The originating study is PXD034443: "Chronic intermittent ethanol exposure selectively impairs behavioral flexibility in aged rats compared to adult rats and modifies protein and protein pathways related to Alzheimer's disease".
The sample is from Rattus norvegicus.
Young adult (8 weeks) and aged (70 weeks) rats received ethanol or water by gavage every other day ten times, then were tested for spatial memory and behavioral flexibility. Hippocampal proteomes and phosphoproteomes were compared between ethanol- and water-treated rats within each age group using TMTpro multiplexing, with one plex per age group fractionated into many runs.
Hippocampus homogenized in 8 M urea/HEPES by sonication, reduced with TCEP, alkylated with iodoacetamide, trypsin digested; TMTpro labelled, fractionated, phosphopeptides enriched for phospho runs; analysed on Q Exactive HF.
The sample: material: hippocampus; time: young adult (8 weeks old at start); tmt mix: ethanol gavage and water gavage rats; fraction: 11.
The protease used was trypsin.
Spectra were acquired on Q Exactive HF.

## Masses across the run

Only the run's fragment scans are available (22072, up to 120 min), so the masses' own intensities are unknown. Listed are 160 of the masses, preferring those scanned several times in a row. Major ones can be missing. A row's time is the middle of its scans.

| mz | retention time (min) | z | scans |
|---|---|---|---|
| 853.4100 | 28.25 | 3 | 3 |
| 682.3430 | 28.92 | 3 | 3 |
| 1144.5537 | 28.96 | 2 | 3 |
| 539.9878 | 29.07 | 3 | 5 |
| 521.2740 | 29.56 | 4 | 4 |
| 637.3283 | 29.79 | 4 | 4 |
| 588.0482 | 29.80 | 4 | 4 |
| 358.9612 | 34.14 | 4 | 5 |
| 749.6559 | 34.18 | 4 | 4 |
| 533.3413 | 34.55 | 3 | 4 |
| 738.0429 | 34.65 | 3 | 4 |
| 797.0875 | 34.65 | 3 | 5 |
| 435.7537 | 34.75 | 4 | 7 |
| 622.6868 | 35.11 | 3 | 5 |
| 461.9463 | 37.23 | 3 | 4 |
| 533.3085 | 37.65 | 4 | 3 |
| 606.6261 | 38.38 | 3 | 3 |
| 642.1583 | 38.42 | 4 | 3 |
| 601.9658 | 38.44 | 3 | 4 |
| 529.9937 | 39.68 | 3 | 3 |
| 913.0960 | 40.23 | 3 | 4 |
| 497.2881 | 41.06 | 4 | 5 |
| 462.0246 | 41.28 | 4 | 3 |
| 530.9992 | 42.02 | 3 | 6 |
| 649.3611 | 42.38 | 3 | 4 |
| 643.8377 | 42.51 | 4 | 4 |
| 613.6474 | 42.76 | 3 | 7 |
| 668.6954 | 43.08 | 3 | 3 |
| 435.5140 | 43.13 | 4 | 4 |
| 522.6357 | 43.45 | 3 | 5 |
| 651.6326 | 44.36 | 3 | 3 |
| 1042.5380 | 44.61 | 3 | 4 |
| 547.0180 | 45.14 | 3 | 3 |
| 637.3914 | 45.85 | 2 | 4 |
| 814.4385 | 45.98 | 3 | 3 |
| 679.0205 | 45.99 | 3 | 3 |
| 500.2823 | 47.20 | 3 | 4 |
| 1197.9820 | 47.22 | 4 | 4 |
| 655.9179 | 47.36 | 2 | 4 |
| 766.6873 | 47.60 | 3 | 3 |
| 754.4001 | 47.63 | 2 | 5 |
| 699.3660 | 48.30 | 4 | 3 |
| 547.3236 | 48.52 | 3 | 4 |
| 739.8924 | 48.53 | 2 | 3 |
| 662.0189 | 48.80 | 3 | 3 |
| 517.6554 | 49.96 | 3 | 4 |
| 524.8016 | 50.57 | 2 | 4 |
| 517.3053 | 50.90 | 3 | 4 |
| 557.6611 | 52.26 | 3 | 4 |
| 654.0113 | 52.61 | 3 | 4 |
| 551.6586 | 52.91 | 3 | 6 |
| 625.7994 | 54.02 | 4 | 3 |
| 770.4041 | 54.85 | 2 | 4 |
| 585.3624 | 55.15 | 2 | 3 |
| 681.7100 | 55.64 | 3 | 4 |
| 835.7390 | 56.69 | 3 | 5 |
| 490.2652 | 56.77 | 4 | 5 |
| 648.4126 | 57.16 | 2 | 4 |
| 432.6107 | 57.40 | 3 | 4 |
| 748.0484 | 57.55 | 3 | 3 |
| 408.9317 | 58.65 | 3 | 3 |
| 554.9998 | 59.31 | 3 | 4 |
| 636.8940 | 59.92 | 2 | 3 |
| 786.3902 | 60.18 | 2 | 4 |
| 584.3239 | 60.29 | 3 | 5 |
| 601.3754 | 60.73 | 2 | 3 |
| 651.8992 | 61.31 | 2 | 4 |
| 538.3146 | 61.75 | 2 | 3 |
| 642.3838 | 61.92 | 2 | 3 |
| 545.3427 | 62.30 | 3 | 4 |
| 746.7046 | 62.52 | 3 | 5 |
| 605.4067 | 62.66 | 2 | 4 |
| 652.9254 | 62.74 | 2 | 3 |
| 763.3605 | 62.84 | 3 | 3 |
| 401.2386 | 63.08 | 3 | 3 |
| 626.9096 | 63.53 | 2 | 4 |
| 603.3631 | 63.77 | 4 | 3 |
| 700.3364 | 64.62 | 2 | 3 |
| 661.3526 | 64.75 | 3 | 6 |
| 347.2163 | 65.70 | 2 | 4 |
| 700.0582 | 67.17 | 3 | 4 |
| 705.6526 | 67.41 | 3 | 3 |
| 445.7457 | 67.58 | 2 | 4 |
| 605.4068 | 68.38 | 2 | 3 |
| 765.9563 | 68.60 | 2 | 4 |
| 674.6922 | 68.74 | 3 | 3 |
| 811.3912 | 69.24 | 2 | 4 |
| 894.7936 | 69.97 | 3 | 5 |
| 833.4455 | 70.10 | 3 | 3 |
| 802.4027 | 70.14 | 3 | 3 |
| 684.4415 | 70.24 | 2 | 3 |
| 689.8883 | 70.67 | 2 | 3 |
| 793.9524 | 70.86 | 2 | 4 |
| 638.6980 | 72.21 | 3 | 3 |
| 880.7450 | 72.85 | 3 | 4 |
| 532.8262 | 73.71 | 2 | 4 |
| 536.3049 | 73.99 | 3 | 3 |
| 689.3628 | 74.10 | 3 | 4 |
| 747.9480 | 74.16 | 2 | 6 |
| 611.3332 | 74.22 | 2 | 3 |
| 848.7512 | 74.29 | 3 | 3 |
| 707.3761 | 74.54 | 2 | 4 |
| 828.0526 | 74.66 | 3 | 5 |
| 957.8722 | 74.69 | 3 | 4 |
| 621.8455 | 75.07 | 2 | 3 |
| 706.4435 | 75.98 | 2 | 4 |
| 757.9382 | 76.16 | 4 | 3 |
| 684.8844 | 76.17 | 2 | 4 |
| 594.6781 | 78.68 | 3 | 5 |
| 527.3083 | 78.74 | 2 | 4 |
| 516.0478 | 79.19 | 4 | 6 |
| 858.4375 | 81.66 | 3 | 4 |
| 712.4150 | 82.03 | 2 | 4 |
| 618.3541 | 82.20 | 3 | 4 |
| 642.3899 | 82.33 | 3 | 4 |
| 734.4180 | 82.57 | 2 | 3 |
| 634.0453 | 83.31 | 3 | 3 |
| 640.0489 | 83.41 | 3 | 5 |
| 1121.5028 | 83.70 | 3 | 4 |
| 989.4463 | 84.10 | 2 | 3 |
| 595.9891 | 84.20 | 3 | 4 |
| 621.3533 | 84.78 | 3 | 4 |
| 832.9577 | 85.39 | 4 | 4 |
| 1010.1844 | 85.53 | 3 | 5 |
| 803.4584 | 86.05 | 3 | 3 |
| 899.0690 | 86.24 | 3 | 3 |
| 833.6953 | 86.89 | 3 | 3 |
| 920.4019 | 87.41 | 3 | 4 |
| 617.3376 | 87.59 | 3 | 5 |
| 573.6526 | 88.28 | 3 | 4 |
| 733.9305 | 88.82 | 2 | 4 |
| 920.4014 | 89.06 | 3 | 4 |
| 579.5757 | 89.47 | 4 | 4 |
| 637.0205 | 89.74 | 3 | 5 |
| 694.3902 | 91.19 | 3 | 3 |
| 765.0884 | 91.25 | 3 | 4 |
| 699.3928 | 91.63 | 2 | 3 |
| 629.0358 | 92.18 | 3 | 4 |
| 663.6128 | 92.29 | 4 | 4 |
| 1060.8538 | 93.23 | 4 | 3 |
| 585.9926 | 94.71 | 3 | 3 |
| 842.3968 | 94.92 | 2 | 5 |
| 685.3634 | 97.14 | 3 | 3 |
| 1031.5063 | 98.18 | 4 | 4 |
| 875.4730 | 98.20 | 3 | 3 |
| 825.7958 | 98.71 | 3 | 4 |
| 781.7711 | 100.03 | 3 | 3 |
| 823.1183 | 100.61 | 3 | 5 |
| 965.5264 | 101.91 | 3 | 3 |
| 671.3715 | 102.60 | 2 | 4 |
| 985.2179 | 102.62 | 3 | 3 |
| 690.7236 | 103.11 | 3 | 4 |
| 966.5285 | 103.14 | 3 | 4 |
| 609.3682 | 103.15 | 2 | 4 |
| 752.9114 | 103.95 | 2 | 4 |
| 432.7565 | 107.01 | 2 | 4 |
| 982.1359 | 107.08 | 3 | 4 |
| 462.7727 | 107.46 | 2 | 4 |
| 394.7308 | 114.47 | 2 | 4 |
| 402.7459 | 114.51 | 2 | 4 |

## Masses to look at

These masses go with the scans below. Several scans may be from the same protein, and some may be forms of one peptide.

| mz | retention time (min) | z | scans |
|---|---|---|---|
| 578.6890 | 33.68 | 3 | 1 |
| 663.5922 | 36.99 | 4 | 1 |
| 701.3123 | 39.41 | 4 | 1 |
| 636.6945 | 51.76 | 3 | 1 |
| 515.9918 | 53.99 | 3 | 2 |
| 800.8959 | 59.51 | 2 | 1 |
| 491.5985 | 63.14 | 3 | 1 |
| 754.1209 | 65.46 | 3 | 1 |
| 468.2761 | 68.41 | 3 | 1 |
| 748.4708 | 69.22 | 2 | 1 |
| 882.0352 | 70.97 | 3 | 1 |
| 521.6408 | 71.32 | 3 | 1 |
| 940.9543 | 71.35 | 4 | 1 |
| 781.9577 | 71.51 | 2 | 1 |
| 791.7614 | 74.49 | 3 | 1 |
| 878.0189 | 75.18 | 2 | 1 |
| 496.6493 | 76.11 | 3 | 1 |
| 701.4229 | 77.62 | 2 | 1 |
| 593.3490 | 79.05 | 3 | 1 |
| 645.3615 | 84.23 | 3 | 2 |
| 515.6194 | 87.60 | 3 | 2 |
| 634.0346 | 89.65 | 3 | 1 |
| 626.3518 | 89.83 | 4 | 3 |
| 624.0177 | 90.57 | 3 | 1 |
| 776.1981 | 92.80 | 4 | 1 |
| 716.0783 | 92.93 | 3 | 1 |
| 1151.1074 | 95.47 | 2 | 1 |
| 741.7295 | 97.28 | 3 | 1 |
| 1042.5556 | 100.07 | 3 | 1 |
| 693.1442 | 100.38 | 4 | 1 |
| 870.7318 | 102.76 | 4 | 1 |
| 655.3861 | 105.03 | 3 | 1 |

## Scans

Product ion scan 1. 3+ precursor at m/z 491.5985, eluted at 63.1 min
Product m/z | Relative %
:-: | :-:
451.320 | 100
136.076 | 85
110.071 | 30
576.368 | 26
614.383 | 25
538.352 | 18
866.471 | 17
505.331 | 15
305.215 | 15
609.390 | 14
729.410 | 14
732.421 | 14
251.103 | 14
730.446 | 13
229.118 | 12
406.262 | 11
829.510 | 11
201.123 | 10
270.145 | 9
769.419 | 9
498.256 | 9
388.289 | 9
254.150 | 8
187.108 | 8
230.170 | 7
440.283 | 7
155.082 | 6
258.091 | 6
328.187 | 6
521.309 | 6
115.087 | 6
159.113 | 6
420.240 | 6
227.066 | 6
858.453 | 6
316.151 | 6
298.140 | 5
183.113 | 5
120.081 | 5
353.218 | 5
Proposed sequence: LDVTSVEDYK[+304.2071] (high)
From: T-complex protein 1 subunit epsilon (Cct5, Q68FQ0)
Interpreted peaks: Imm-Y at 136.076; internal SV-CO at 159.113; internal SV at 187.108; a2 at 201.123; b2 at 229.118; internal DVT-H2O at 298.140; whole tag at 305.215; internal DVT at 316.151; b3 at 328.187; y1 at 451.320; b5-H2O at 498.256; y2 at 614.383; y3 at 729.410; y4 at 858.453

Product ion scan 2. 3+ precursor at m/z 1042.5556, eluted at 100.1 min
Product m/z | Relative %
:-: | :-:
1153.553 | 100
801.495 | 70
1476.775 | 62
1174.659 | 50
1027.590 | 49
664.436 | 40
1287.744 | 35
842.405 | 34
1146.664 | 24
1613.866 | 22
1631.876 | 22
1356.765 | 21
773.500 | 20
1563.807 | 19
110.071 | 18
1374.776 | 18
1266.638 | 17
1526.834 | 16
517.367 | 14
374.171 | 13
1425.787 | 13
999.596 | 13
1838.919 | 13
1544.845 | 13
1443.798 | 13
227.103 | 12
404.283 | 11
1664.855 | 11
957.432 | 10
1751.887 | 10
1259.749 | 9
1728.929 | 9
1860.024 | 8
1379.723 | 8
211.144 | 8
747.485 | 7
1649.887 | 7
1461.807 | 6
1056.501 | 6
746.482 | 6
Proposed sequence: [+304.2071]-VIFHPEFLSSTSPLLPVDYEEFVR (high)
From: Glycogen [starch] synthase, muscle (Gys1, A2RRU1)
Interpreted peaks: Imm-H at 110.071; internal PL at 211.144; internal PE at 227.103; internal PEF at 374.171; b1 at 404.283; b2 at 517.367; b3 at 664.436; a4 at 773.500; b4 at 801.495; y6 at 842.405; y7 at 957.432; a6 at 999.596; b6 at 1027.590; y8 at 1056.501; a7 at 1146.664; y9 at 1153.553; b7 at 1174.659; a8 at 1259.749; y10 at 1266.638; b8 at 1287.744; b9-H2O at 1356.765; b9 at 1374.776; y11 at 1379.723; b10-H2O at 1443.798; b10 at 1461.807; y12 at 1476.775; b11-H2O at 1544.845; y13 at 1563.807; b12-H2O at 1631.876; b12 at 1649.887; y14 at 1664.855; b13-H2O at 1728.929; y15 at 1751.887; y16 at 1838.919; b14 at 1860.024

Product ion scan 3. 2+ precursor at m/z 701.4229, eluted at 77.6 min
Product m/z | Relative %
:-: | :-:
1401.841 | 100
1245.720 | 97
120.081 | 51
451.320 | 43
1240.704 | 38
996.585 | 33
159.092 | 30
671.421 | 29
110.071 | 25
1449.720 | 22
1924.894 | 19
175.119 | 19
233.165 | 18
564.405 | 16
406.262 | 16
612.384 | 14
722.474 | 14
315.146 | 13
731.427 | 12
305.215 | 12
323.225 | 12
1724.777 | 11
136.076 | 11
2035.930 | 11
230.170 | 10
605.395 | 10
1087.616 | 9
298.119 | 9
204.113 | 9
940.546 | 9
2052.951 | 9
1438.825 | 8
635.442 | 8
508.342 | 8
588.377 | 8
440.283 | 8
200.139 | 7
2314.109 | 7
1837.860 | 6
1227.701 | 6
Proposed sequence: [+304.2071]-TPLDLVGGAVR (fairly high)
From: Beta-1,4 N-acetylgalactosaminyltransferase 1 (B4galnt1, Q10468)
Interpreted peaks: y1 at 175.119; whole tag at 305.215; b1 at 406.262; y7 at 671.421; b4 at 731.427; y10 at 996.585; prec at 1401.841

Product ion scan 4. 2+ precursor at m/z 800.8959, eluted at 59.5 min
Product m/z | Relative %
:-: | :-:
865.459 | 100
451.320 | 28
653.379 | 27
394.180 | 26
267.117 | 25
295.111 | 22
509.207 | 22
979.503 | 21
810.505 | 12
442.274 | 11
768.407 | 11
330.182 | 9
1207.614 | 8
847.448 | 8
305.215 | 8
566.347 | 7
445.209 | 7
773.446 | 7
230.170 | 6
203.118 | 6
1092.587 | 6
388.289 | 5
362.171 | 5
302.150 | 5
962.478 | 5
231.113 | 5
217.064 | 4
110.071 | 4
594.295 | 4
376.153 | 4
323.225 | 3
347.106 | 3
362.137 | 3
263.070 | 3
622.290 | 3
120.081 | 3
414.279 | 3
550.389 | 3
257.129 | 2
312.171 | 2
Proposed sequence: M[+15.9949]FVDLNPDSDK[+304.2071] (high)
From: Guanine nucleotide-binding protein subunit alpha-11 (Gna11, Q9JID2) (or a close relative)
Interpreted peaks: Imm-F at 120.081; b2-CH4SO at 231.113; a2 at 267.117; b2 at 295.111; whole tag at 305.215; b3-CH4SO at 330.182; internal FVD at 362.171; b3 at 394.180; b4-CH4SO at 445.209; y1 at 451.320; b4 at 509.207; y2 at 566.347; a5 at 594.295; b5 at 622.290; y3 at 653.379; y4 at 768.407; y5-H2O at 847.448; y5 at 865.459; y6-NH3 at 962.478; y6 at 979.503; y7 at 1092.587; y8 at 1207.614

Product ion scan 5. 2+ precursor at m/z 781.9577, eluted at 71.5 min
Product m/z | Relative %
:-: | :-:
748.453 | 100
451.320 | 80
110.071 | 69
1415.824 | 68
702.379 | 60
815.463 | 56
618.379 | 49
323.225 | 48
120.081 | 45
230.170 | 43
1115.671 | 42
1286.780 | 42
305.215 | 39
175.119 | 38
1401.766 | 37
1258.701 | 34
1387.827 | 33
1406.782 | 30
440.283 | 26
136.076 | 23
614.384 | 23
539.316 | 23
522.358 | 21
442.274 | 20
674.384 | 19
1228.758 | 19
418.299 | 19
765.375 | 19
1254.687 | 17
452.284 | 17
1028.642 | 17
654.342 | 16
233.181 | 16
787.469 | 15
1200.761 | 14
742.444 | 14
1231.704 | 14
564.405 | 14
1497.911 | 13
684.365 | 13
Proposed sequence: [+304.2071]-FSYIPEAK[+304.2071] (high)
From: Glutamate receptor ionotropic, NMDA 2A (Grin2a, Q00959)
Interpreted peaks: Imm-F at 120.081; Imm-Y at 136.076; whole tag at 305.215; y1 at 451.320; b1 at 452.284; y2 at 522.358; b2 at 539.316; a3 at 674.384; b3-H2O at 684.365; b3 at 702.379; y4 at 748.453; a4 at 787.469; b4 at 815.463

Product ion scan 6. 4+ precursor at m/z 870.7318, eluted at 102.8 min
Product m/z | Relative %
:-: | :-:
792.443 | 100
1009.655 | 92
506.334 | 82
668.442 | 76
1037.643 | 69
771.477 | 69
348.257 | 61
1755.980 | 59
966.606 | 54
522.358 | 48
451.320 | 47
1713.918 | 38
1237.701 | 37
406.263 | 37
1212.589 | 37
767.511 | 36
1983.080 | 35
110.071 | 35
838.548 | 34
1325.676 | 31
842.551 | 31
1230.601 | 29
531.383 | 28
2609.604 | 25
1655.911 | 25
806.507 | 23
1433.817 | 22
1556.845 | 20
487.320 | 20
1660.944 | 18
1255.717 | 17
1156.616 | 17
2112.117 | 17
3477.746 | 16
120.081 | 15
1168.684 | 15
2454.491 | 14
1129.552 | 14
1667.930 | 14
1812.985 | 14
Proposed sequence: [+304.2071]-IIHVAQAMSLTEDVLAAALADHLPEDK[+304.2071] (high)
From: GPI-anchor transamidase component PIGS (Pigs, Q5XI31)
Interpreted peaks: Imm-H at 110.071; y1 at 451.320; b2 at 531.383; b3 at 668.442; b4 at 767.511; y4 at 792.443; b5 at 838.548; b6 at 966.606; a7 at 1009.655; b7 at 1037.643; y19++ at 1156.616; b8 at 1168.684; b9-H2O at 1237.701; b9 at 1255.717; y13 at 1667.930; b13 at 1713.918; b14 at 1812.985; y17 at 2112.117

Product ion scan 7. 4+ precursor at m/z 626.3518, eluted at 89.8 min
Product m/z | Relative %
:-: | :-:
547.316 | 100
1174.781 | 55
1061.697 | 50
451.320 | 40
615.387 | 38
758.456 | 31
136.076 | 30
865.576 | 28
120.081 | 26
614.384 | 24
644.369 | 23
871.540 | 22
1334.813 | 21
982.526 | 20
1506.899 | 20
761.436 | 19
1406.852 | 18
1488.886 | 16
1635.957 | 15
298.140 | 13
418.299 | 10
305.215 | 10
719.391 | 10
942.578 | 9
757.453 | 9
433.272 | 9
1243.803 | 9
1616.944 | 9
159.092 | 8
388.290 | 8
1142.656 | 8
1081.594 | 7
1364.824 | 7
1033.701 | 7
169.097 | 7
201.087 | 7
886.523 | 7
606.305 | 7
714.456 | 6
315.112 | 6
Proposed sequence: [+304.2071]-QNPLLAEAYSNLGNVYK[+304.2071] (fairly high)
From: UDP-N-acetylglucosamine--peptide N-acetylglucosaminyltransferase 110 kDa subunit (Ogt, P56558)
Interpreted peaks: Imm-Y at 136.076; whole tag at 305.215; b1 at 433.272; y1 at 451.320; b2 at 547.316; y2 at 614.384; b3 at 644.369; b4 at 757.453

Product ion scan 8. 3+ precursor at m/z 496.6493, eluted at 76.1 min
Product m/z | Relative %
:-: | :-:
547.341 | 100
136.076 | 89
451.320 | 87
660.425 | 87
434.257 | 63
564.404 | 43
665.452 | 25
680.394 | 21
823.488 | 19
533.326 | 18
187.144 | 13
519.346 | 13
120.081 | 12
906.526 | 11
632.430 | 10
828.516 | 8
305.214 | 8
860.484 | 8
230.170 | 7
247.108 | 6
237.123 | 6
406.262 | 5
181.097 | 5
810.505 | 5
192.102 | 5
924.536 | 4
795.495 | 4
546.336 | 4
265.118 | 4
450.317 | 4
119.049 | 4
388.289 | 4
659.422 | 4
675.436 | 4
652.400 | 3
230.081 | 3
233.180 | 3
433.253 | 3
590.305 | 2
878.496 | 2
Proposed sequence: [+304.2071]-EILYTLK[+304.2071] (low) / [+304.2071]-EIIYTLK[+304.2071] (low)
From: Conserved oligomeric Golgi complex subunit 7 (Cog7, Q3T1G7)
Interpreted peaks (first sequence): Imm-Y at 136.076; internal YT-CO at 237.123; internal YT-H2O at 247.108; internal YT at 265.118; whole tag at 305.214; a1 at 406.262; b1 at 434.257; y1 at 451.320; a2 at 519.346; b2 at 547.341; y2 at 564.404; a3 at 632.430; b3 at 660.425; y3 at 665.452; a4 at 795.495; y4-H2O at 810.505; b4 at 823.488; y4 at 828.516; b5-H2O at 906.526; b5 at 924.536

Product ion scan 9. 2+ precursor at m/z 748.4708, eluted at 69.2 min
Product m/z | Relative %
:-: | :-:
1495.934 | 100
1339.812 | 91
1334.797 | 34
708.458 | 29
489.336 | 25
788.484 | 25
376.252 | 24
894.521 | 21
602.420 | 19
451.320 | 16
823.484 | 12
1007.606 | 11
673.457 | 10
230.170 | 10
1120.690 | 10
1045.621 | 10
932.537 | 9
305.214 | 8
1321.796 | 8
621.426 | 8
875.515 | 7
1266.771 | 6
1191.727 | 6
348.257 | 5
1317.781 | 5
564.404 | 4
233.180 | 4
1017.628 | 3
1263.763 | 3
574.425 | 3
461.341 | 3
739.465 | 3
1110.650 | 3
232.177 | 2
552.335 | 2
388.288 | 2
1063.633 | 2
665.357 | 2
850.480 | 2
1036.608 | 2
Proposed sequence: [+304.2071]-ALIADSGLK[+304.2071] (high)
From: Succinate--CoA ligase [ADP-forming] subunit beta, mitochondrial (Sucla2, F1LM47)
Interpreted peaks: whole tag at 305.214; a1 at 348.257; b1 at 376.252; y1 at 451.320; a2 at 461.341; b2 at 489.336; y8-NH3++ at 552.335; y2 at 564.404; a3 at 574.425; b3 at 602.420; y3 at 621.426; b4 at 673.457; y4 at 708.458; prec-H2O++ at 739.465; b5 at 788.484; y5 at 823.484; b6 at 875.515; y6 at 894.521; b7 at 932.537; y7 at 1007.606; a8 at 1017.628; b8 at 1045.621; y8 at 1120.690; prec at 1495.934

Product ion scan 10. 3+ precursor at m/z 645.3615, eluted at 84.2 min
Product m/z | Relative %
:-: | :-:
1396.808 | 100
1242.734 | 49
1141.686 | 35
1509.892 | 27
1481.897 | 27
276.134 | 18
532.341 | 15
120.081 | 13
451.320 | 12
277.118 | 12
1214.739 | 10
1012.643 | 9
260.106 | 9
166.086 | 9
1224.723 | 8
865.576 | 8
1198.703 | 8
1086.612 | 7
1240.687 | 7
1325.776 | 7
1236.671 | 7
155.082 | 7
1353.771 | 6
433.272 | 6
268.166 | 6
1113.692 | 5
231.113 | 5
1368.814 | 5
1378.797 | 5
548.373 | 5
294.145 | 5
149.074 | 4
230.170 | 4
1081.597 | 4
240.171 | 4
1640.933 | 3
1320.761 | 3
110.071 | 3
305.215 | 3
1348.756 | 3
Proposed sequence: [+304.2071]-QK[+304.2071]FETPGIMQF (high)
From: 2-oxoglutarate dehydrogenase complex component E1 (Ogdh, Q5XI78)
Interpreted peaks: Imm-F at 120.081; internal PG at 155.082; y1 at 166.086; internal MQ at 260.106; internal PGI at 268.166; y2-H2O at 276.134; y2-NH3 at 277.118; y2 at 294.145; whole tag at 305.215; b1 at 433.272; b2 at 865.576; b3 at 1012.643; a4 at 1113.692; b4 at 1141.686; a5 at 1214.739; b5-H2O at 1224.723; b5 at 1242.734; a7 at 1368.814; b7-H2O at 1378.797; b7 at 1396.808; a8 at 1481.897; b8 at 1509.892; b9 at 1640.933

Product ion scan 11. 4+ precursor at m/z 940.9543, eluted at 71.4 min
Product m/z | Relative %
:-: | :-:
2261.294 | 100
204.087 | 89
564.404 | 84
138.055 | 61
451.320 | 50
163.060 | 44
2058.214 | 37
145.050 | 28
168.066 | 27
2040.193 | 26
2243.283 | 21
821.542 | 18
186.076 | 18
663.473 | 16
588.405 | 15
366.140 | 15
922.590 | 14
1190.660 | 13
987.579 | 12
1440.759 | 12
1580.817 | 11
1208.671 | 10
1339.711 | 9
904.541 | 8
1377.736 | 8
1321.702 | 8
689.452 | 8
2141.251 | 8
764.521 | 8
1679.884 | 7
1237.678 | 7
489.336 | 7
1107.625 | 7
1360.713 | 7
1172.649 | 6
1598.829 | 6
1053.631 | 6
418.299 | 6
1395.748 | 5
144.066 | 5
Proposed sequence: [+304.2071]-LAVTN[+1702.5813]TTMTGTVLK[+304.2071] (fairly high)
From: Stromal interaction molecule 1 (Stim1, P84903)
Interpreted peaks: oxonium HexNAc fragment at 138.055; oxonium HexNAc fragment at 144.066; oxonium HexNAc-2H2O at 168.066; oxonium HexNAc-H2O at 186.076; oxonium HexNAc at 204.087; oxonium HexHexNAc at 366.140; b1 at 418.299; y1 at 451.320; b2 at 489.336; y2 at 564.404; b3 at 588.405; y3 at 663.473; b4 at 689.452; y4 at 764.521; y5 at 821.542; b6 at 904.541; y6 at 922.590; b7-H2O at 987.579; y7 at 1053.631; b9 at 1237.678; b11-H2O at 1377.736; b11 at 1395.748; Y0 at 2058.214; Y1 at 2261.294

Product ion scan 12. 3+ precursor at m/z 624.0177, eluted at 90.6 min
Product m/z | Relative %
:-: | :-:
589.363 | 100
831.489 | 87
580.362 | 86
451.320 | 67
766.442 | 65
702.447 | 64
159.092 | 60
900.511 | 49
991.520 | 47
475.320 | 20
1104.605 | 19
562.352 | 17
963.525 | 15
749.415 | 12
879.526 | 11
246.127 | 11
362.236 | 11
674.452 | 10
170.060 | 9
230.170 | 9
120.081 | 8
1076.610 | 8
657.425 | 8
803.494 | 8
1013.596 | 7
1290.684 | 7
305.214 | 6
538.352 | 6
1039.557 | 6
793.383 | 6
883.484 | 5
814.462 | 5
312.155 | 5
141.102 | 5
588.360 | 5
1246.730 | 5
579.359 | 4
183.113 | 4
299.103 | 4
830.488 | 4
Proposed sequence: [+304.2071]-GLNLEC[+57.0215]LWEK[+304.2071] (high)
From: non-specific serine/threonine protein kinase (rCG_54042, A6JB87)
Interpreted peaks: Imm-W at 159.092; whole tag at 305.214; b1 at 362.236; y1 at 451.320; b2 at 475.320; y2-H2O at 562.352; y2 at 580.362; b3 at 589.363; a4 at 674.452; b4 at 702.447; y3-NH3 at 749.415; y3 at 766.442; a5 at 803.494; b5-NH3 at 814.462; b5 at 831.489; y4 at 879.526; a6 at 963.525; b6 at 991.520; y5 at 1039.557; a7 at 1076.610; b7 at 1104.605; b8 at 1290.684

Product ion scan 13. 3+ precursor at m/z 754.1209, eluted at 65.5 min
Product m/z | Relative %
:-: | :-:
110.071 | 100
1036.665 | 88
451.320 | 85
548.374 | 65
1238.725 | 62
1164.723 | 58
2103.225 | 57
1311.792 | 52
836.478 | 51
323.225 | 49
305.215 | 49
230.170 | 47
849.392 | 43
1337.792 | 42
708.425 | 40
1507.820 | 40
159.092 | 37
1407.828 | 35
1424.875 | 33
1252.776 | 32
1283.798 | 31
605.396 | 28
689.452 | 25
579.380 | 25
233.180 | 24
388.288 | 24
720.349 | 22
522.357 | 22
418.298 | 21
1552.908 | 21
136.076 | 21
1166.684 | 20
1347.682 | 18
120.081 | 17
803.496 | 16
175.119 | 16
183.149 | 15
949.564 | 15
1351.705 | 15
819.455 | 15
Proposed sequence: [+304.2071]-K[+304.2071]LADQFLQEQK[+304.2071] (fairly high) / [+304.2071]-LK[+304.2071]ADQFLQEQK[+304.2071] (very low)
From: Protein GOLM2 (Golm2, D3ZW58)
Interpreted peaks (first sequence): Imm-F at 120.081; whole tag at 305.215; y1 at 451.320; y2 at 579.380; y3 at 708.425; y4-NH3 at 819.455; y4 at 836.478; y5 at 949.564; b4 at 1036.665; b5 at 1164.723; a6 at 1283.798; b6 at 1311.792; b7 at 1424.875

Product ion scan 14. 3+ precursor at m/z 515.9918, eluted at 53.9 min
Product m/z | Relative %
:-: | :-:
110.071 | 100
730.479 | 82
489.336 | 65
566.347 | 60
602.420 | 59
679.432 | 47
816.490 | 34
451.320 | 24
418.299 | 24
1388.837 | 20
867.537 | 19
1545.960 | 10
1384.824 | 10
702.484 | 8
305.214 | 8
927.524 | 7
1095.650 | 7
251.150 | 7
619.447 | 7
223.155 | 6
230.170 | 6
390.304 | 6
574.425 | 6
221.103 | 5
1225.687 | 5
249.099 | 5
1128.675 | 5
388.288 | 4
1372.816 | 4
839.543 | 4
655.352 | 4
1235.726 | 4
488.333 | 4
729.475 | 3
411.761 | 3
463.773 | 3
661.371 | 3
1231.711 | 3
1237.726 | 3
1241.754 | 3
Proposed sequence: [+304.2071]-IAIQHLDK[+304.2071] (high)
From: T-complex protein 1 subunit epsilon (Cct5, Q68FQ0)
Interpreted peaks: Imm-H at 110.071; internal HL-CO at 223.155; internal HL at 251.150; whole tag at 305.214; a1 at 390.304; b1 at 418.299; y1 at 451.320; y5-H2O++ at 463.773; b2 at 489.336; y2 at 566.347; a3 at 574.425; b3 at 602.420; y3 at 679.432; a4 at 702.484; b4 at 730.479; y4 at 816.490; a5 at 839.543; b5 at 867.537; y5-NH3 at 927.524; b7 at 1095.650; y7 at 1128.675; prec at 1545.960

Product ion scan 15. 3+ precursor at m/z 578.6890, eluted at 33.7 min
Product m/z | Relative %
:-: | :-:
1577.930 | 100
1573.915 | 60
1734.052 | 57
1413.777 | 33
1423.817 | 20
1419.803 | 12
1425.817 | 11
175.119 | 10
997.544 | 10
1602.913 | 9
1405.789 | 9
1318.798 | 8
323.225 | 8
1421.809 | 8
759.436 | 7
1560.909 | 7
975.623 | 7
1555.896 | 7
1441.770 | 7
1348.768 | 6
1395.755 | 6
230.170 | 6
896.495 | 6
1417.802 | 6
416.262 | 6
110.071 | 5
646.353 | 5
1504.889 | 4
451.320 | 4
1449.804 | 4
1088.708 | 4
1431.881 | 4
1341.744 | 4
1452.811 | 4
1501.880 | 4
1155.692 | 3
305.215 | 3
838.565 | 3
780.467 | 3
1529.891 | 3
Proposed sequence: [+304.2071]-K[+304.2071]THLTELQR (high)
From: 2-oxoglutarate dehydrogenase complex component E1 (Ogdh, Q5XI78)
Interpreted peaks: Imm-H at 110.071; y1 at 175.119; whole tag at 305.215; y3 at 416.262; y5 at 646.353; y6 at 759.436; b8++ at 780.467; b2 at 838.565; y7 at 896.495; b3 at 975.623; y8 at 997.544; b4 at 1088.708; b6 at 1318.798; b7 at 1431.881; prec at 1734.052

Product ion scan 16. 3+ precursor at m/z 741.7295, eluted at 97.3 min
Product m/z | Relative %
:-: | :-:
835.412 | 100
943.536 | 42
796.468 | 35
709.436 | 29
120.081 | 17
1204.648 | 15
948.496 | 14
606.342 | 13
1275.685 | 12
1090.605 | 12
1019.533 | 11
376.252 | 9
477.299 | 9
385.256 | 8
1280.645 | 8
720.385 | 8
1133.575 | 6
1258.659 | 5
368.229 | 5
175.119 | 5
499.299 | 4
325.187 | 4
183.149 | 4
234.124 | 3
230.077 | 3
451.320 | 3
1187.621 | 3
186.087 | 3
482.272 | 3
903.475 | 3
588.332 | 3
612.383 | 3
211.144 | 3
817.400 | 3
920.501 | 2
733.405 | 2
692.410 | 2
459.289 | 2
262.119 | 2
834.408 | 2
Proposed sequence: [+304.2071]-ATENDIANFFSPLNPIR (high)
From: Heterogeneous nuclear ribonucleoprotein H3 (Hnrnph3, D4ABK7)
Interpreted peaks: Imm-F at 120.081; y1 at 175.119; internal PL-CO at 183.149; internal AN at 186.087; internal PL at 211.144; internal ND at 230.077; internal NF-CO at 234.124; internal NF at 262.119; internal PLN at 325.187; y3-NH3 at 368.229; b1 at 376.252; y3 at 385.256; b2-H2O at 459.289; b2 at 477.299; y4-NH3 at 482.272; y4 at 499.299; b3-H2O at 588.332; b3 at 606.342; y5 at 612.383; y6-NH3 at 692.410; y6 at 709.436; b4 at 720.385; y7 at 796.468; b5-H2O at 817.400; b5 at 835.412; a6 at 920.501; y8 at 943.536; b6 at 948.496; b7 at 1019.533; y9 at 1090.605; b8 at 1133.575; y10-NH3 at 1187.621; y10 at 1204.648; y11-NH3 at 1258.659; y11 at 1275.685; b9 at 1280.645

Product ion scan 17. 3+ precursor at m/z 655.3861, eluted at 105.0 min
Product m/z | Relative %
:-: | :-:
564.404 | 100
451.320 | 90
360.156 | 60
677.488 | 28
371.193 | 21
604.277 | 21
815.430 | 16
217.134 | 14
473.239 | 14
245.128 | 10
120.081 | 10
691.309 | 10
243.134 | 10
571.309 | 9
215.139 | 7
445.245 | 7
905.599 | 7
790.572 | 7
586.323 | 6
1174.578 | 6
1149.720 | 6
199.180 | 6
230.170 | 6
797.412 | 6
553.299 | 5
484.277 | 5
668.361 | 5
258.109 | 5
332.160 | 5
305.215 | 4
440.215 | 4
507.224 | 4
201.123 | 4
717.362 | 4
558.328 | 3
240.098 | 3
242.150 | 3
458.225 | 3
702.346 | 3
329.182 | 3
Proposed sequence: IEQLSPFPFDLLLK[+304.2071] (high)
From: 2-oxoglutarate dehydrogenase complex component E1 (Ogdh, Q5XI78)
Interpreted peaks: Imm-F at 120.081; internal LS at 201.123; a2 at 215.139; internal PF-CO at 217.134; internal EQ-H2O at 240.098; internal QL at 242.150; b2 at 243.134; internal PF at 245.128; internal EQ at 258.109; whole tag at 305.215; internal QLS at 329.182; internal SPF at 332.160; internal PFD at 360.156; b3 at 371.193; internal LSPF at 445.245; y1 at 451.320; internal EQLS at 458.225; internal PFDL at 473.239; b4 at 484.277; internal FPFD at 507.224; b5-H2O at 553.299; y2 at 564.404; b5 at 571.309; internal PFDLL at 586.323; internal PFPFD at 604.277; b6 at 668.361; y3 at 677.488; internal PFPFDL at 717.362; y4 at 790.572; b7-H2O at 797.412; b7 at 815.430; y5 at 905.599; y7 at 1149.720; b10 at 1174.578

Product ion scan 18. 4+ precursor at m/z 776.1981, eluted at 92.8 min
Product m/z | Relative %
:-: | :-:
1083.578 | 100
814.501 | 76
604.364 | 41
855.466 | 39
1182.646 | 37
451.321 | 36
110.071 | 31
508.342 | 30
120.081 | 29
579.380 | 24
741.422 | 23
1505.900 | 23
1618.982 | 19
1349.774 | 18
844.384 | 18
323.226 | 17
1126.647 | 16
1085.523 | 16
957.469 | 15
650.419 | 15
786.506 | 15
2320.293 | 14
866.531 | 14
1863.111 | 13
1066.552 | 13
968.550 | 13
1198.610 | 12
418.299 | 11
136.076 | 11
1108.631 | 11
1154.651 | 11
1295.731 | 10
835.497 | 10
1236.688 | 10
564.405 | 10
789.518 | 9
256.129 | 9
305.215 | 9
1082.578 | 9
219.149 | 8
Proposed sequence: [+304.2071]-LEGPLPASGISPGTLVTVTATGQAAGK[+304.2071] (fairly high)
From: Iron-sulfur cluster assembly factor IBA57, mitochondrial (Iba57, D4ADG2)
Interpreted peaks: internal PAS at 256.129; whole tag at 305.215; b1 at 418.299; y1 at 451.321; y2 at 508.342; y3 at 579.380; b3 at 604.364; y4 at 650.419; a5 at 786.506; b5 at 814.501; y6 at 835.497; y9 at 1108.631; b9 at 1126.647

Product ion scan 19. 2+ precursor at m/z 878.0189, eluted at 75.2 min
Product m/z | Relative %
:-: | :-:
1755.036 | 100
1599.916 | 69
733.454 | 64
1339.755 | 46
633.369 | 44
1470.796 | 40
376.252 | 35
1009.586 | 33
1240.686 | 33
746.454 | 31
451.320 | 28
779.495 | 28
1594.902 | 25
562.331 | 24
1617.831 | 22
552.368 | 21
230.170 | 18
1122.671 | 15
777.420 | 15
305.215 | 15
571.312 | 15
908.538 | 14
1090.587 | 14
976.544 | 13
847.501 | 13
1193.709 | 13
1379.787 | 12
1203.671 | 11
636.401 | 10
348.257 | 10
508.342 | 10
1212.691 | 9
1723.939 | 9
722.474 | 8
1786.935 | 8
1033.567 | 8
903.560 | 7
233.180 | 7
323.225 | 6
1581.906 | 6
Proposed sequence: [+304.2071]-AWAITEGGITK[+304.2071] (high)
From: a variant or close relative of E3 ubiquitin-protein ligase TRIM9 (Trim9, A0A8I6AAA7)
Interpreted peaks: whole tag at 305.215; a1 at 348.257; b1 at 376.252; y1 at 451.320; y2 at 552.368; b2 at 562.331; b3 at 633.369; y4 at 722.474; b4 at 746.454; y5 at 779.495; b5 at 847.501; y6 at 908.538; b6 at 976.544; y7 at 1009.586; b7 at 1033.567; b8 at 1090.587; y8 at 1122.671; y9 at 1193.709; b9 at 1203.671; y10 at 1379.787; prec at 1755.036
Probably mixed in: [+304.2071]-K[+304.2071]DC[+57.0215]EVVMM[+15.9949]IGLPGAGK[+304.2071]/3 at m/z 878.49, with y2 at 508.342; y4 at 636.401; y5 at 733.454; y7 at 903.560; b5 at 1240.686; b6 at 1339.755; b7 at 1470.796; b8 at 1617.831

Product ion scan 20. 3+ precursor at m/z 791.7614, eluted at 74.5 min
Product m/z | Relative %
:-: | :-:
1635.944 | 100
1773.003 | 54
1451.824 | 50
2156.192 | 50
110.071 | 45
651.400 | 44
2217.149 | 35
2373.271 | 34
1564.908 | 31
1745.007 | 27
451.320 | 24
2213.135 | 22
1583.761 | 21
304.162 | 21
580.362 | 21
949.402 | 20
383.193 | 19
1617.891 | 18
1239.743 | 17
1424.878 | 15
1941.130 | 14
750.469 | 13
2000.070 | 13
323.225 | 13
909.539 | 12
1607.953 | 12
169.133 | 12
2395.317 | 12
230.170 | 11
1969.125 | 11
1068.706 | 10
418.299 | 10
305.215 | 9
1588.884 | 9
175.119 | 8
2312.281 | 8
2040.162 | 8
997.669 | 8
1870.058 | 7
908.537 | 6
Proposed sequence: [+304.2071]-K[+304.2071]IFALQDWSQEDER (fairly high)
From: Succinate--CoA ligase [ADP-forming] subunit beta, mitochondrial (Sucla2, F1LM47)
Interpreted peaks: y1 at 175.119; y2 at 304.162; whole tag at 305.215; y7 at 949.402; b3 at 997.669; b4 at 1068.706; b7 at 1424.878; prec at 2373.271

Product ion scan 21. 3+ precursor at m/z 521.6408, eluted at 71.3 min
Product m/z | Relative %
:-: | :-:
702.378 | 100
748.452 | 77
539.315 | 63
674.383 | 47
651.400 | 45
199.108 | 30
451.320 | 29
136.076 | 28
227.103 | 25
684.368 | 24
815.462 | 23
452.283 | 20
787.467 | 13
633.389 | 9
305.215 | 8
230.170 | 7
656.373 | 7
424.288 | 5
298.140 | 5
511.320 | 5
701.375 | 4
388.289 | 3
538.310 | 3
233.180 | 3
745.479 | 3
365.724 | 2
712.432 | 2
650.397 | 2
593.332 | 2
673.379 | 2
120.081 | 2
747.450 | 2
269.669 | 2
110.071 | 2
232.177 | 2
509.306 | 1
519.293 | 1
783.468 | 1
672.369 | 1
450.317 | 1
The same neutral mass as scan 5, in a different charge state and at about the same time. The peaks in common include scan 5's b1, b2, b3, b4, y1 and y4.
Proposed sequence: [+304.2071]-FSYIPEAK[+304.2071] (high)
From: Glutamate receptor ionotropic, NMDA 2A (Grin2a, Q00959)
Interpreted peaks: Imm-F at 120.081; Imm-Y at 136.076; internal PE-CO at 199.108; internal PE at 227.103; internal PEA at 298.140; whole tag at 305.215; y4-H2O++ at 365.724; a1 at 424.288; y1 at 451.320; b1 at 452.283; a2 at 511.320; b2 at 539.315; y3-H2O at 633.389; y3 at 651.400; a3 at 674.383; b3-H2O at 684.368; b3 at 702.378; y4 at 748.452; a4 at 787.467; b4 at 815.462

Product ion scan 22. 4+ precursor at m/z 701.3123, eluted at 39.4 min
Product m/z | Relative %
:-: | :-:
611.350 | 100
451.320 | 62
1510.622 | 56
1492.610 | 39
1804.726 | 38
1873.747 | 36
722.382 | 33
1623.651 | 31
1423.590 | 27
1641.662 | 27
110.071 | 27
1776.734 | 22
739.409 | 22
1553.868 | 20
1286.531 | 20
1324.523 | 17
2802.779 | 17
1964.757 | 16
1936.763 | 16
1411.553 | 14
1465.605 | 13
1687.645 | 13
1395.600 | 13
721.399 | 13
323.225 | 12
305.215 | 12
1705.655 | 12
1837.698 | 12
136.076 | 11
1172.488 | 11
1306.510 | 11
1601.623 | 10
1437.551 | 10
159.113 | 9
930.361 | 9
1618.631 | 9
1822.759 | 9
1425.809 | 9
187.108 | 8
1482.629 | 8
Proposed sequence: VSTC[+57.0215]TDHELENHSMYC[+57.0215]VQC[+57.0215]K[+304.2071] (high)
From: E3 ubiquitin-protein ligase TRIM9 (Trim9, A0A8I6AAA7)
Interpreted peaks: Imm-H at 110.071; Imm-Y at 136.076; a2 at 159.113; b2 at 187.108; whole tag at 305.215; y1 at 451.320; y2 at 611.350; y3-H2O at 721.399; y3-NH3 at 722.382; y3 at 739.409; b8 at 930.361; b10 at 1172.488; b11 at 1286.531; a12 at 1395.600; b12 at 1423.590; a13 at 1482.629; b13-H2O at 1492.610; b13 at 1510.622; b14-H2O at 1623.651; b14 at 1641.662; a15 at 1776.734; b15 at 1804.726; a16 at 1936.763; b16 at 1964.757

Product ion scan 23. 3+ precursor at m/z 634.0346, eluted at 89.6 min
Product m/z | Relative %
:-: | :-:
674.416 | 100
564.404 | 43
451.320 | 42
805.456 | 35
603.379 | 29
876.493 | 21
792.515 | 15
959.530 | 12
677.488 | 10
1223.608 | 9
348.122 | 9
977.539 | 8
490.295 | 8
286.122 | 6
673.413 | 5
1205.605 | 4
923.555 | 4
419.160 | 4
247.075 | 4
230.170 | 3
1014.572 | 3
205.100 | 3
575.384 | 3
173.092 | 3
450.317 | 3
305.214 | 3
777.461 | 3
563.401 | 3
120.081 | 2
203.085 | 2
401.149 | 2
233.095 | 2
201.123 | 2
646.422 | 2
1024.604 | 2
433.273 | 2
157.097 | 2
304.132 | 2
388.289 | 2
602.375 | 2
Proposed sequence: [+304.2071]-GAGLAMATMDIIK[+304.2071] (high)
From: Succinate--CoA ligase [ADP-forming] subunit beta, mitochondrial (Sucla2, F1LM47)
Interpreted peaks: internal AT at 173.092; internal AM at 203.085; internal TM-CO at 205.100; internal TM at 233.095; internal MD at 247.075; internal MAT-H2O at 286.122; internal MAT at 304.132; whole tag at 305.214; internal TMD at 348.122; internal ATMD at 419.160; b2 at 433.273; y1 at 451.320; b3 at 490.295; y2 at 564.404; a4 at 575.384; b4 at 603.379; a5 at 646.422; b5 at 674.416; y3 at 677.488; a6 at 777.461; y4 at 792.515; b6 at 805.456; b7 at 876.493; y5 at 923.555; b8-H2O at 959.530; b8 at 977.539; y6 at 1024.604; b10-H2O at 1205.605; b10 at 1223.608

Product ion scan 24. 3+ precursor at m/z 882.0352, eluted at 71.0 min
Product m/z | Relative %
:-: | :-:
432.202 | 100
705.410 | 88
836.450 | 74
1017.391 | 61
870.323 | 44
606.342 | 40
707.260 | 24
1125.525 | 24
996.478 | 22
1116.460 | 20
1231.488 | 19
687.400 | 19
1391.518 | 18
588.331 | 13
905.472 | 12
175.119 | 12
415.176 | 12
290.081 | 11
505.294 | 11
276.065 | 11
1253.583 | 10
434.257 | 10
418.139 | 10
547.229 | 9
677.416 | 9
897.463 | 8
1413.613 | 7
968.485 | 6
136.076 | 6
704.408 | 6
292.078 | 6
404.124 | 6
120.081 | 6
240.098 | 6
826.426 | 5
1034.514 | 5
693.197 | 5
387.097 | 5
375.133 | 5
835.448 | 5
Proposed sequence: [+304.2071]-EATVMC[+57.0215]EQC[+57.0215]DVFYC[+57.0215]DPC[+57.0215]R (high)
From: E3 ubiquitin-protein ligase TRIM9 (Trim9, A0A8I6AAA7)
Interpreted peaks: Imm-F at 120.081; Imm-Y at 136.076; y1 at 175.119; internal C[+57.0215]D at 276.065; internal C[+57.0215]E at 290.081; internal MC[+57.0215] at 292.078; internal C[+57.0215]DV at 375.133; internal QC[+57.0215]D at 404.124; y3-NH3 at 415.176; internal C[+57.0215]EQ at 418.139; y3 at 432.202; b1 at 434.257; b2 at 505.294; y4 at 547.229; b3-H2O at 588.331; b3 at 606.342; a4 at 677.416; b4-H2O at 687.400; b4 at 705.410; y5 at 707.260; b5 at 836.450; y6 at 870.323; a6 at 968.485; b6 at 996.478; y7 at 1017.391; y8 at 1116.460; b7 at 1125.525; y9 at 1231.488; b8 at 1253.583; y10 at 1391.518; b9 at 1413.613

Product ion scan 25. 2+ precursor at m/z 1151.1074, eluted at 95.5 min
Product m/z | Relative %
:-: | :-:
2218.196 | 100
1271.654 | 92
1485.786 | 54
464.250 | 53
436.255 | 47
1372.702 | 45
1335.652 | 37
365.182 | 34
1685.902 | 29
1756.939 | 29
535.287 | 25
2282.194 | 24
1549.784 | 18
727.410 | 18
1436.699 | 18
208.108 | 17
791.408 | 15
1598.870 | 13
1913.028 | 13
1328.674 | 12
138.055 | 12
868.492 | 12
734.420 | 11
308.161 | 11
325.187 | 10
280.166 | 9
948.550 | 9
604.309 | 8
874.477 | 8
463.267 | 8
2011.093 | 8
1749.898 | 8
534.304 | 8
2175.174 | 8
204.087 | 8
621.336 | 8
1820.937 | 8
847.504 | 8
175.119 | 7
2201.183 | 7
Proposed sequence: QPVGVASIITPWNFPSAM[+15.9949]ITR (fairly high)
From: Succinate-semialdehyde dehydrogenase, mitochondrial (Aldh5a1, P51650)
Interpreted peaks: y1 at 175.119; b2-H2O at 208.108; b3-NH3 at 308.161; b3 at 325.187; b4-NH3 at 365.182; b5-H2O at 463.267; b5-NH3 at 464.250; b6-H2O at 534.304; b6-NH3 at 535.287; b7-H2O at 621.336; y7-CH4SO at 727.410; b8-H2O at 734.420; y7 at 791.408; b9-H2O at 847.504; y8-CH4SO at 874.477; b10-H2O at 948.550; y11-CH4SO at 1271.654; y11 at 1335.652; y12-CH4SO at 1372.702; y12 at 1436.699; y13-CH4SO at 1485.786; y13 at 1549.784; y14-CH4SO at 1598.870; y15-CH4SO at 1685.902; y15 at 1749.898; y16-CH4SO at 1756.939; y16 at 1820.937; y18-CH4SO at 1913.028

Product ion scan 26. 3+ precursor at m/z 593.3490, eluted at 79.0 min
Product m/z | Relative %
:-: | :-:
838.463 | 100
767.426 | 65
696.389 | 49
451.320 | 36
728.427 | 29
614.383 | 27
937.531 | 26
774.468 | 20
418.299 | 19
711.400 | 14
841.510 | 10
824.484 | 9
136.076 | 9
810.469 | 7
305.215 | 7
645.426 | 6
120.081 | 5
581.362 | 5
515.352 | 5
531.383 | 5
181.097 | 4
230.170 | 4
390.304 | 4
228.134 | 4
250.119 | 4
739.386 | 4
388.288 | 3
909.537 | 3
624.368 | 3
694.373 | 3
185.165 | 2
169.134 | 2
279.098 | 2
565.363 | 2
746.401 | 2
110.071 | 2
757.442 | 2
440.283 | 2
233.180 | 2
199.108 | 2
Proposed sequence: [+304.2071]-IYDAAVLNYK[+304.2071] (high)
From: Glutamate receptor ionotropic, NMDA 2A (Grin2a, Q00959)
Interpreted peaks: Imm-Y at 136.076; internal LN at 228.134; internal YD at 279.098; whole tag at 305.215; a1 at 390.304; b1 at 418.299; y1 at 451.320; b2 at 581.362; y2 at 614.383; b3 at 696.389; y3-NH3 at 711.400; y3 at 728.427; b4 at 767.426; a5 at 810.469; y4-NH3 at 824.484; b5 at 838.463; y4 at 841.510; a6 at 909.537; b6 at 937.531

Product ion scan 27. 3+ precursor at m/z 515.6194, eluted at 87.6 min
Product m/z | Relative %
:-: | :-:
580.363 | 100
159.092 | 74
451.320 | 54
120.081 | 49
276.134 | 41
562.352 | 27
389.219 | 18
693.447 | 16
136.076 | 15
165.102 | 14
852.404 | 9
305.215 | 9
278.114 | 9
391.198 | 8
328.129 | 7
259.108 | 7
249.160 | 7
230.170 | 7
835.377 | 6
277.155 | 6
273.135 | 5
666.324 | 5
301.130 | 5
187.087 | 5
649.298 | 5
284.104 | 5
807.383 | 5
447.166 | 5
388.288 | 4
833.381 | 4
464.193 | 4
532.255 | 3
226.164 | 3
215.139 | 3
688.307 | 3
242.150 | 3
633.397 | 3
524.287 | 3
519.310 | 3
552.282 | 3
Proposed sequence: no confident match

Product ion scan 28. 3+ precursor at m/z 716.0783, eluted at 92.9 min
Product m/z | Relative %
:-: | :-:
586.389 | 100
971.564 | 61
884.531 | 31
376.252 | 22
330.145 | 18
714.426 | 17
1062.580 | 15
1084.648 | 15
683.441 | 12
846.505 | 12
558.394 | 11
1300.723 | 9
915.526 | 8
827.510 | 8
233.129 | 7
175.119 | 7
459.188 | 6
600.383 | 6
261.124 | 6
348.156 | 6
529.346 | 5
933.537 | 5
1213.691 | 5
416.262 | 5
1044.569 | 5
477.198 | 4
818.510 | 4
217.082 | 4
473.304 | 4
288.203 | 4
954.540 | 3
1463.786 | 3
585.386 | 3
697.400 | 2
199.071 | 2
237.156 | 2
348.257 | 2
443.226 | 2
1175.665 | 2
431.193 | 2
Proposed sequence: [+304.2071]-APLPYSEISGLNALQLR (high)
From: GPI-anchor transamidase component PIGS (Pigs, Q5XI31)
Interpreted peaks: y1 at 175.119; internal SE-H2O at 199.071; internal SE at 217.082; internal PY-CO at 233.129; internal PY at 261.124; y2 at 288.203; internal PYS-H2O at 330.145; internal PYS at 348.156; a1 at 348.257; b1 at 376.252; y3 at 416.262; b2 at 473.304; internal PYSE at 477.198; y4 at 529.346; a3 at 558.394; b3 at 586.389; y5 at 600.383; b4 at 683.441; y6-NH3 at 697.400; y6 at 714.426; a5 at 818.510; y7 at 827.510; b5 at 846.505; y8 at 884.531; b6-H2O at 915.526; b6 at 933.537; y9-NH3 at 954.540; y9 at 971.564; b7-H2O at 1044.569; b7 at 1062.580; y10 at 1084.648; b8 at 1175.665; y11 at 1213.691; y12 at 1300.723; y13 at 1463.786

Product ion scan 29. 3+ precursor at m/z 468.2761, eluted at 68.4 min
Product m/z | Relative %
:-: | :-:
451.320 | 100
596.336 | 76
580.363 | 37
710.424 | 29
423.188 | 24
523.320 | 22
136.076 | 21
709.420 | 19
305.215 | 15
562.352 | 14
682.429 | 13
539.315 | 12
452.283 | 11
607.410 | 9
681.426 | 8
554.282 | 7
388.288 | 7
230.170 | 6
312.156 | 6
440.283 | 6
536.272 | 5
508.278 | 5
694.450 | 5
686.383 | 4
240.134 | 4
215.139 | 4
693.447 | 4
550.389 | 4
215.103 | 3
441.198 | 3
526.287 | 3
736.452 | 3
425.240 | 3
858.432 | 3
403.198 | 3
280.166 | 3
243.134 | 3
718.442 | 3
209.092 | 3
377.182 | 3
Proposed sequence: EPVDIIEGVK[+304.2071] (high)
From: Succinate--CoA ligase [ADP-forming] subunit beta, mitochondrial (Sucla2, F1LM47)
Interpreted peaks: b2-H2O at 209.092; whole tag at 305.215; internal PVD at 312.156; b4-H2O at 423.188; internal PVDI at 425.240; b4 at 441.198; y1 at 451.320; a5 at 526.287; b5-H2O at 536.272; y2 at 550.389; b5 at 554.282; y3 at 607.410; y4-H2O at 718.442; y4 at 736.452

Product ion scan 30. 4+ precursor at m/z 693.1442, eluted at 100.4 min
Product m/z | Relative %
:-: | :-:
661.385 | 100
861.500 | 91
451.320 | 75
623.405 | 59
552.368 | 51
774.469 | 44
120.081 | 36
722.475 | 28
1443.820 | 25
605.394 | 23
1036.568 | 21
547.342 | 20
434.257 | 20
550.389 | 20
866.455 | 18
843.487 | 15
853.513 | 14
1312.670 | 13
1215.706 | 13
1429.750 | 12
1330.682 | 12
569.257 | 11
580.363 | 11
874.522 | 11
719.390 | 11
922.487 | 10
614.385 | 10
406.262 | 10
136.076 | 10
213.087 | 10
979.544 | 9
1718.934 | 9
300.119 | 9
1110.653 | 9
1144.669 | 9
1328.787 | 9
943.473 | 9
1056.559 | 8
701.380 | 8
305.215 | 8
Proposed sequence: [+304.2071]-EINLSPDSTSVIVSGLMVATK[+304.2071] (high)
From: Fibronectin (Fn1, P04937)
Interpreted peaks: internal PD at 213.087; internal SPD at 300.119; whole tag at 305.215; a1 at 406.262; b1 at 434.257; y1 at 451.320; b2 at 547.342; y2 at 552.368; y3-H2O at 605.394; y3 at 623.405; b3 at 661.385; y4 at 722.475; b4 at 774.469; b5-H2O at 843.487; y5 at 853.513; b5 at 861.500; b7-NH3 at 1056.559; y8 at 1110.653; b10-H2O at 1330.682; b11-H2O at 1429.750

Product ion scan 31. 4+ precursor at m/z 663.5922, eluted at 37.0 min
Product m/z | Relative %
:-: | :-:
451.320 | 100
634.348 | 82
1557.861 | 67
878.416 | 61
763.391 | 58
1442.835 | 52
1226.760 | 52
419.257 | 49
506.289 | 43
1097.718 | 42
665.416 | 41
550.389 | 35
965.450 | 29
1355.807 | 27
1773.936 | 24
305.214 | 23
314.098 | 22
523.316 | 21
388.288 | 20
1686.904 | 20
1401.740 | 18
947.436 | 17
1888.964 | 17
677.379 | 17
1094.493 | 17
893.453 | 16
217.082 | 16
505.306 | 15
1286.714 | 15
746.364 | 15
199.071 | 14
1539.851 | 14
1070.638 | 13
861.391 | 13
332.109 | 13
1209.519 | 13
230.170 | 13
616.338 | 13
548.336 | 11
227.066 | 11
Proposed sequence: [+304.2071]-NSQEDSEDSEEK[+304.2071]DVK[+304.2071] (high)
From: Nuclear ubiquitous casein and cyclin-dependent kinase substrate 1 (Nucks1, Q9EPJ0)
Interpreted peaks: internal SE-H2O at 199.071; internal SE at 217.082; whole tag at 305.214; internal EDS-H2O at 314.098; internal EDS at 332.109; b1 at 419.257; y1 at 451.320; b2 at 506.289; internal K[+304.2071]D at 548.336; y2 at 550.389; b3-H2O at 616.338; b3 at 634.348; y3 at 665.416; internal EK[+304.2071]D at 677.379; b4-NH3 at 746.364; b4 at 763.391; b5-NH3 at 861.391; b5 at 878.416; b6-H2O at 947.436; b6 at 965.450; b7 at 1094.493; y4 at 1097.718; b8 at 1209.519; y5 at 1226.760; y6 at 1355.807; y7 at 1442.835; y8-H2O at 1539.851; y8 at 1557.861; y9 at 1686.904; y10 at 1773.936; y11 at 1888.964

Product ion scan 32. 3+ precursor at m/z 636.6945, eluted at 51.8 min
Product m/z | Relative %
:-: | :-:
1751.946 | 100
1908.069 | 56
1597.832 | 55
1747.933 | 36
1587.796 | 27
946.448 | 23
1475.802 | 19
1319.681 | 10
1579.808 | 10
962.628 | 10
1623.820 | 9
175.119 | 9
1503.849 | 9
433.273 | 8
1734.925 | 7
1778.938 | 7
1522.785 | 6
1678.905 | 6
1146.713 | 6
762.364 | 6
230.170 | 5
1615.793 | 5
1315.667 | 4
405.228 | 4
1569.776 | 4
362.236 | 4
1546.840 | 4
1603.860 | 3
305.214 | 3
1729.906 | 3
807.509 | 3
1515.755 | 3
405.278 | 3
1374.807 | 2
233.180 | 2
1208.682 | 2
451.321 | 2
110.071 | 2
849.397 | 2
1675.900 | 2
Proposed sequence: [+304.2071]-GAPK[+304.2071]PSPMEVMR (high)
From: Putative monooxygenase p33MONOX (P33monox, Q5U2R6)
Interpreted peaks: y1 at 175.119; whole tag at 305.214; b1 at 362.236; y3 at 405.228; a2 at 405.278; b2 at 433.273; y6 at 762.364; y7 at 849.397; y8 at 946.448; b4 at 962.628; b6 at 1146.713; b8 at 1374.807; y10 at 1475.802; b9 at 1503.849; y11 at 1546.840; prec at 1908.069

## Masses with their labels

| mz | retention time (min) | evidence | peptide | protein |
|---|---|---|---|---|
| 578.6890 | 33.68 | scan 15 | [+304.2071]-K[+304.2071]THLTELQR | Ogdh |
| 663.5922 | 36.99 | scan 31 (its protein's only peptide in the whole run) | [+304.2071]-NSQEDSEDSEEK[+304.2071]DVK[+304.2071] | Nucks1 (rests on one peptide) |
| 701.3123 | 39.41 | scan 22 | VSTC[+57.0215]TDHELENHSMYC[+57.0215]VQC[+57.0215]K[+304.2071] | Trim9 |
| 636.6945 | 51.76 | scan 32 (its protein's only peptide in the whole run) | [+304.2071]-GAPK[+304.2071]PSPMEVMR | P33monox (rests on one peptide) |
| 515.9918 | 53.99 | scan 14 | [+304.2071]-IAIQHLDK[+304.2071] | Cct5 |
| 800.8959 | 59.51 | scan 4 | M[+15.9949]FVDLNPDSDK[+304.2071] | Gna11 (or a close relative) |
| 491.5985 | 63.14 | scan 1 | LDVTSVEDYK[+304.2071] | Cct5 |
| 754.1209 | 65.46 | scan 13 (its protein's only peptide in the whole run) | [+304.2071]-K[+304.2071]LADQFLQEQK[+304.2071] | Golm2 (rests on one peptide) |
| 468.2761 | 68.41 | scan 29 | EPVDIIEGVK[+304.2071] | Sucla2 |
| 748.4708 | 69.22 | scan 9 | [+304.2071]-ALIADSGLK[+304.2071] | Sucla2 |
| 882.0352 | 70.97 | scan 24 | [+304.2071]-EATVMC[+57.0215]EQC[+57.0215]DVFYC[+57.0215]DPC[+57.0215]R | Trim9 |
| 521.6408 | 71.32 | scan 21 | [+304.2071]-FSYIPEAK[+304.2071] | Grin2a |
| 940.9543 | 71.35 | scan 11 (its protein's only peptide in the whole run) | [+304.2071]-LAVTN[+1702.5813]TTMTGTVLK[+304.2071] | Stim1 (rests on one peptide) |
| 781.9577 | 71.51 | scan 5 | [+304.2071]-FSYIPEAK[+304.2071] | Grin2a |
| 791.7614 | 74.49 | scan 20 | [+304.2071]-K[+304.2071]IFALQDWSQEDER | Sucla2 |
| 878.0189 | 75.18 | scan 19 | [+304.2071]-AWAITEGGITK[+304.2071] | a variant or close relative of Trim9 |
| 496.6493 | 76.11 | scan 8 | [+304.2071]-EILYTLK[+304.2071] (I or L uncertain) | Cog7 |
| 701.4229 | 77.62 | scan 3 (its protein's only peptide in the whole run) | [+304.2071]-TPLDLVGGAVR | B4galnt1 (rests on one peptide) |
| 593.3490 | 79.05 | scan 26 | [+304.2071]-IYDAAVLNYK[+304.2071] | Grin2a |
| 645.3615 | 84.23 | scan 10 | [+304.2071]-QK[+304.2071]FETPGIMQF | Ogdh |
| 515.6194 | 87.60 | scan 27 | no label | - |
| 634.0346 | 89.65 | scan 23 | [+304.2071]-GAGLAMATMDIIK[+304.2071] | Sucla2 |
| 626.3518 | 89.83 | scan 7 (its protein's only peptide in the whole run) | [+304.2071]-QNPLLAEAYSNLGNVYK[+304.2071] | Ogt (rests on one peptide) |
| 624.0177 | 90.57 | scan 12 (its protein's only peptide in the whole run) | [+304.2071]-GLNLEC[+57.0215]LWEK[+304.2071] | non-specific serine/threonine protein kinase (A6JB87) (rests on one peptide) |
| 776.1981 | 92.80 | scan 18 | [+304.2071]-LEGPLPASGISPGTLVTVTATGQAAGK[+304.2071] | Iba57 |
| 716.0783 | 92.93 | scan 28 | [+304.2071]-APLPYSEISGLNALQLR | Pigs |
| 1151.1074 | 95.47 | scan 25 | QPVGVASIITPWNFPSAM[+15.9949]ITR | Aldh5a1 |
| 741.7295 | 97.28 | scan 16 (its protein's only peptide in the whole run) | [+304.2071]-ATENDIANFFSPLNPIR | Hnrnph3 (rests on one peptide) |
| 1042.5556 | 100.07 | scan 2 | [+304.2071]-VIFHPEFLSSTSPLLPVDYEEFVR | Gys1 |
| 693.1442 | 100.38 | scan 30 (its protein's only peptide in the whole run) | [+304.2071]-EINLSPDSTSVIVSGLMVATK[+304.2071] | Fn1 (rests on one peptide) |
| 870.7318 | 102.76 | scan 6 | [+304.2071]-IIHVAQAMSLTEDVLAAALADHLPEDK[+304.2071] | Pigs |
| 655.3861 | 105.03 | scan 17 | IEQLSPFPFDLLLK[+304.2071] | Ogdh |

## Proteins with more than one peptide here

- Scans 1 and 14: 2 peptides of T-complex protein 1 subunit epsilon (Cct5, Q68FQ0). These scans cover residues 143-150 and 266-275 of its 541 residues.
- Scans 5, 21 and 26: 2 peptides of Glutamate receptor ionotropic, NMDA 2A (Grin2a, Q00959). These scans cover residues 310-317 and 729-738 of its 1464 residues.
- Scans 6 and 28: 2 peptides of GPI-anchor transamidase component PIGS (Pigs, Q5XI31). These scans cover residues 44-60 and 186-212 of its 555 residues.
- Scans 9, 20, 23 and 29: 4 peptides of Succinate--CoA ligase [ADP-forming] subunit beta, mitochondrial (Sucla2, F1LM47). These scans cover residues 191-200, 272-285, 309-321 and 403-411 of its 448 residues.
- Scans 10, 15 and 17: 3 peptides of 2-oxoglutarate dehydrogenase complex component E1 (Ogdh, Q5XI78). These scans cover residues 236-246, 930-943 and 1000-1008 of its 1023 residues.
- Scans 19, 22 and 24: 3 peptides of E3 ubiquitin-protein ligase TRIM9 (Trim9, A0A8I6AAA7) or of its close relatives.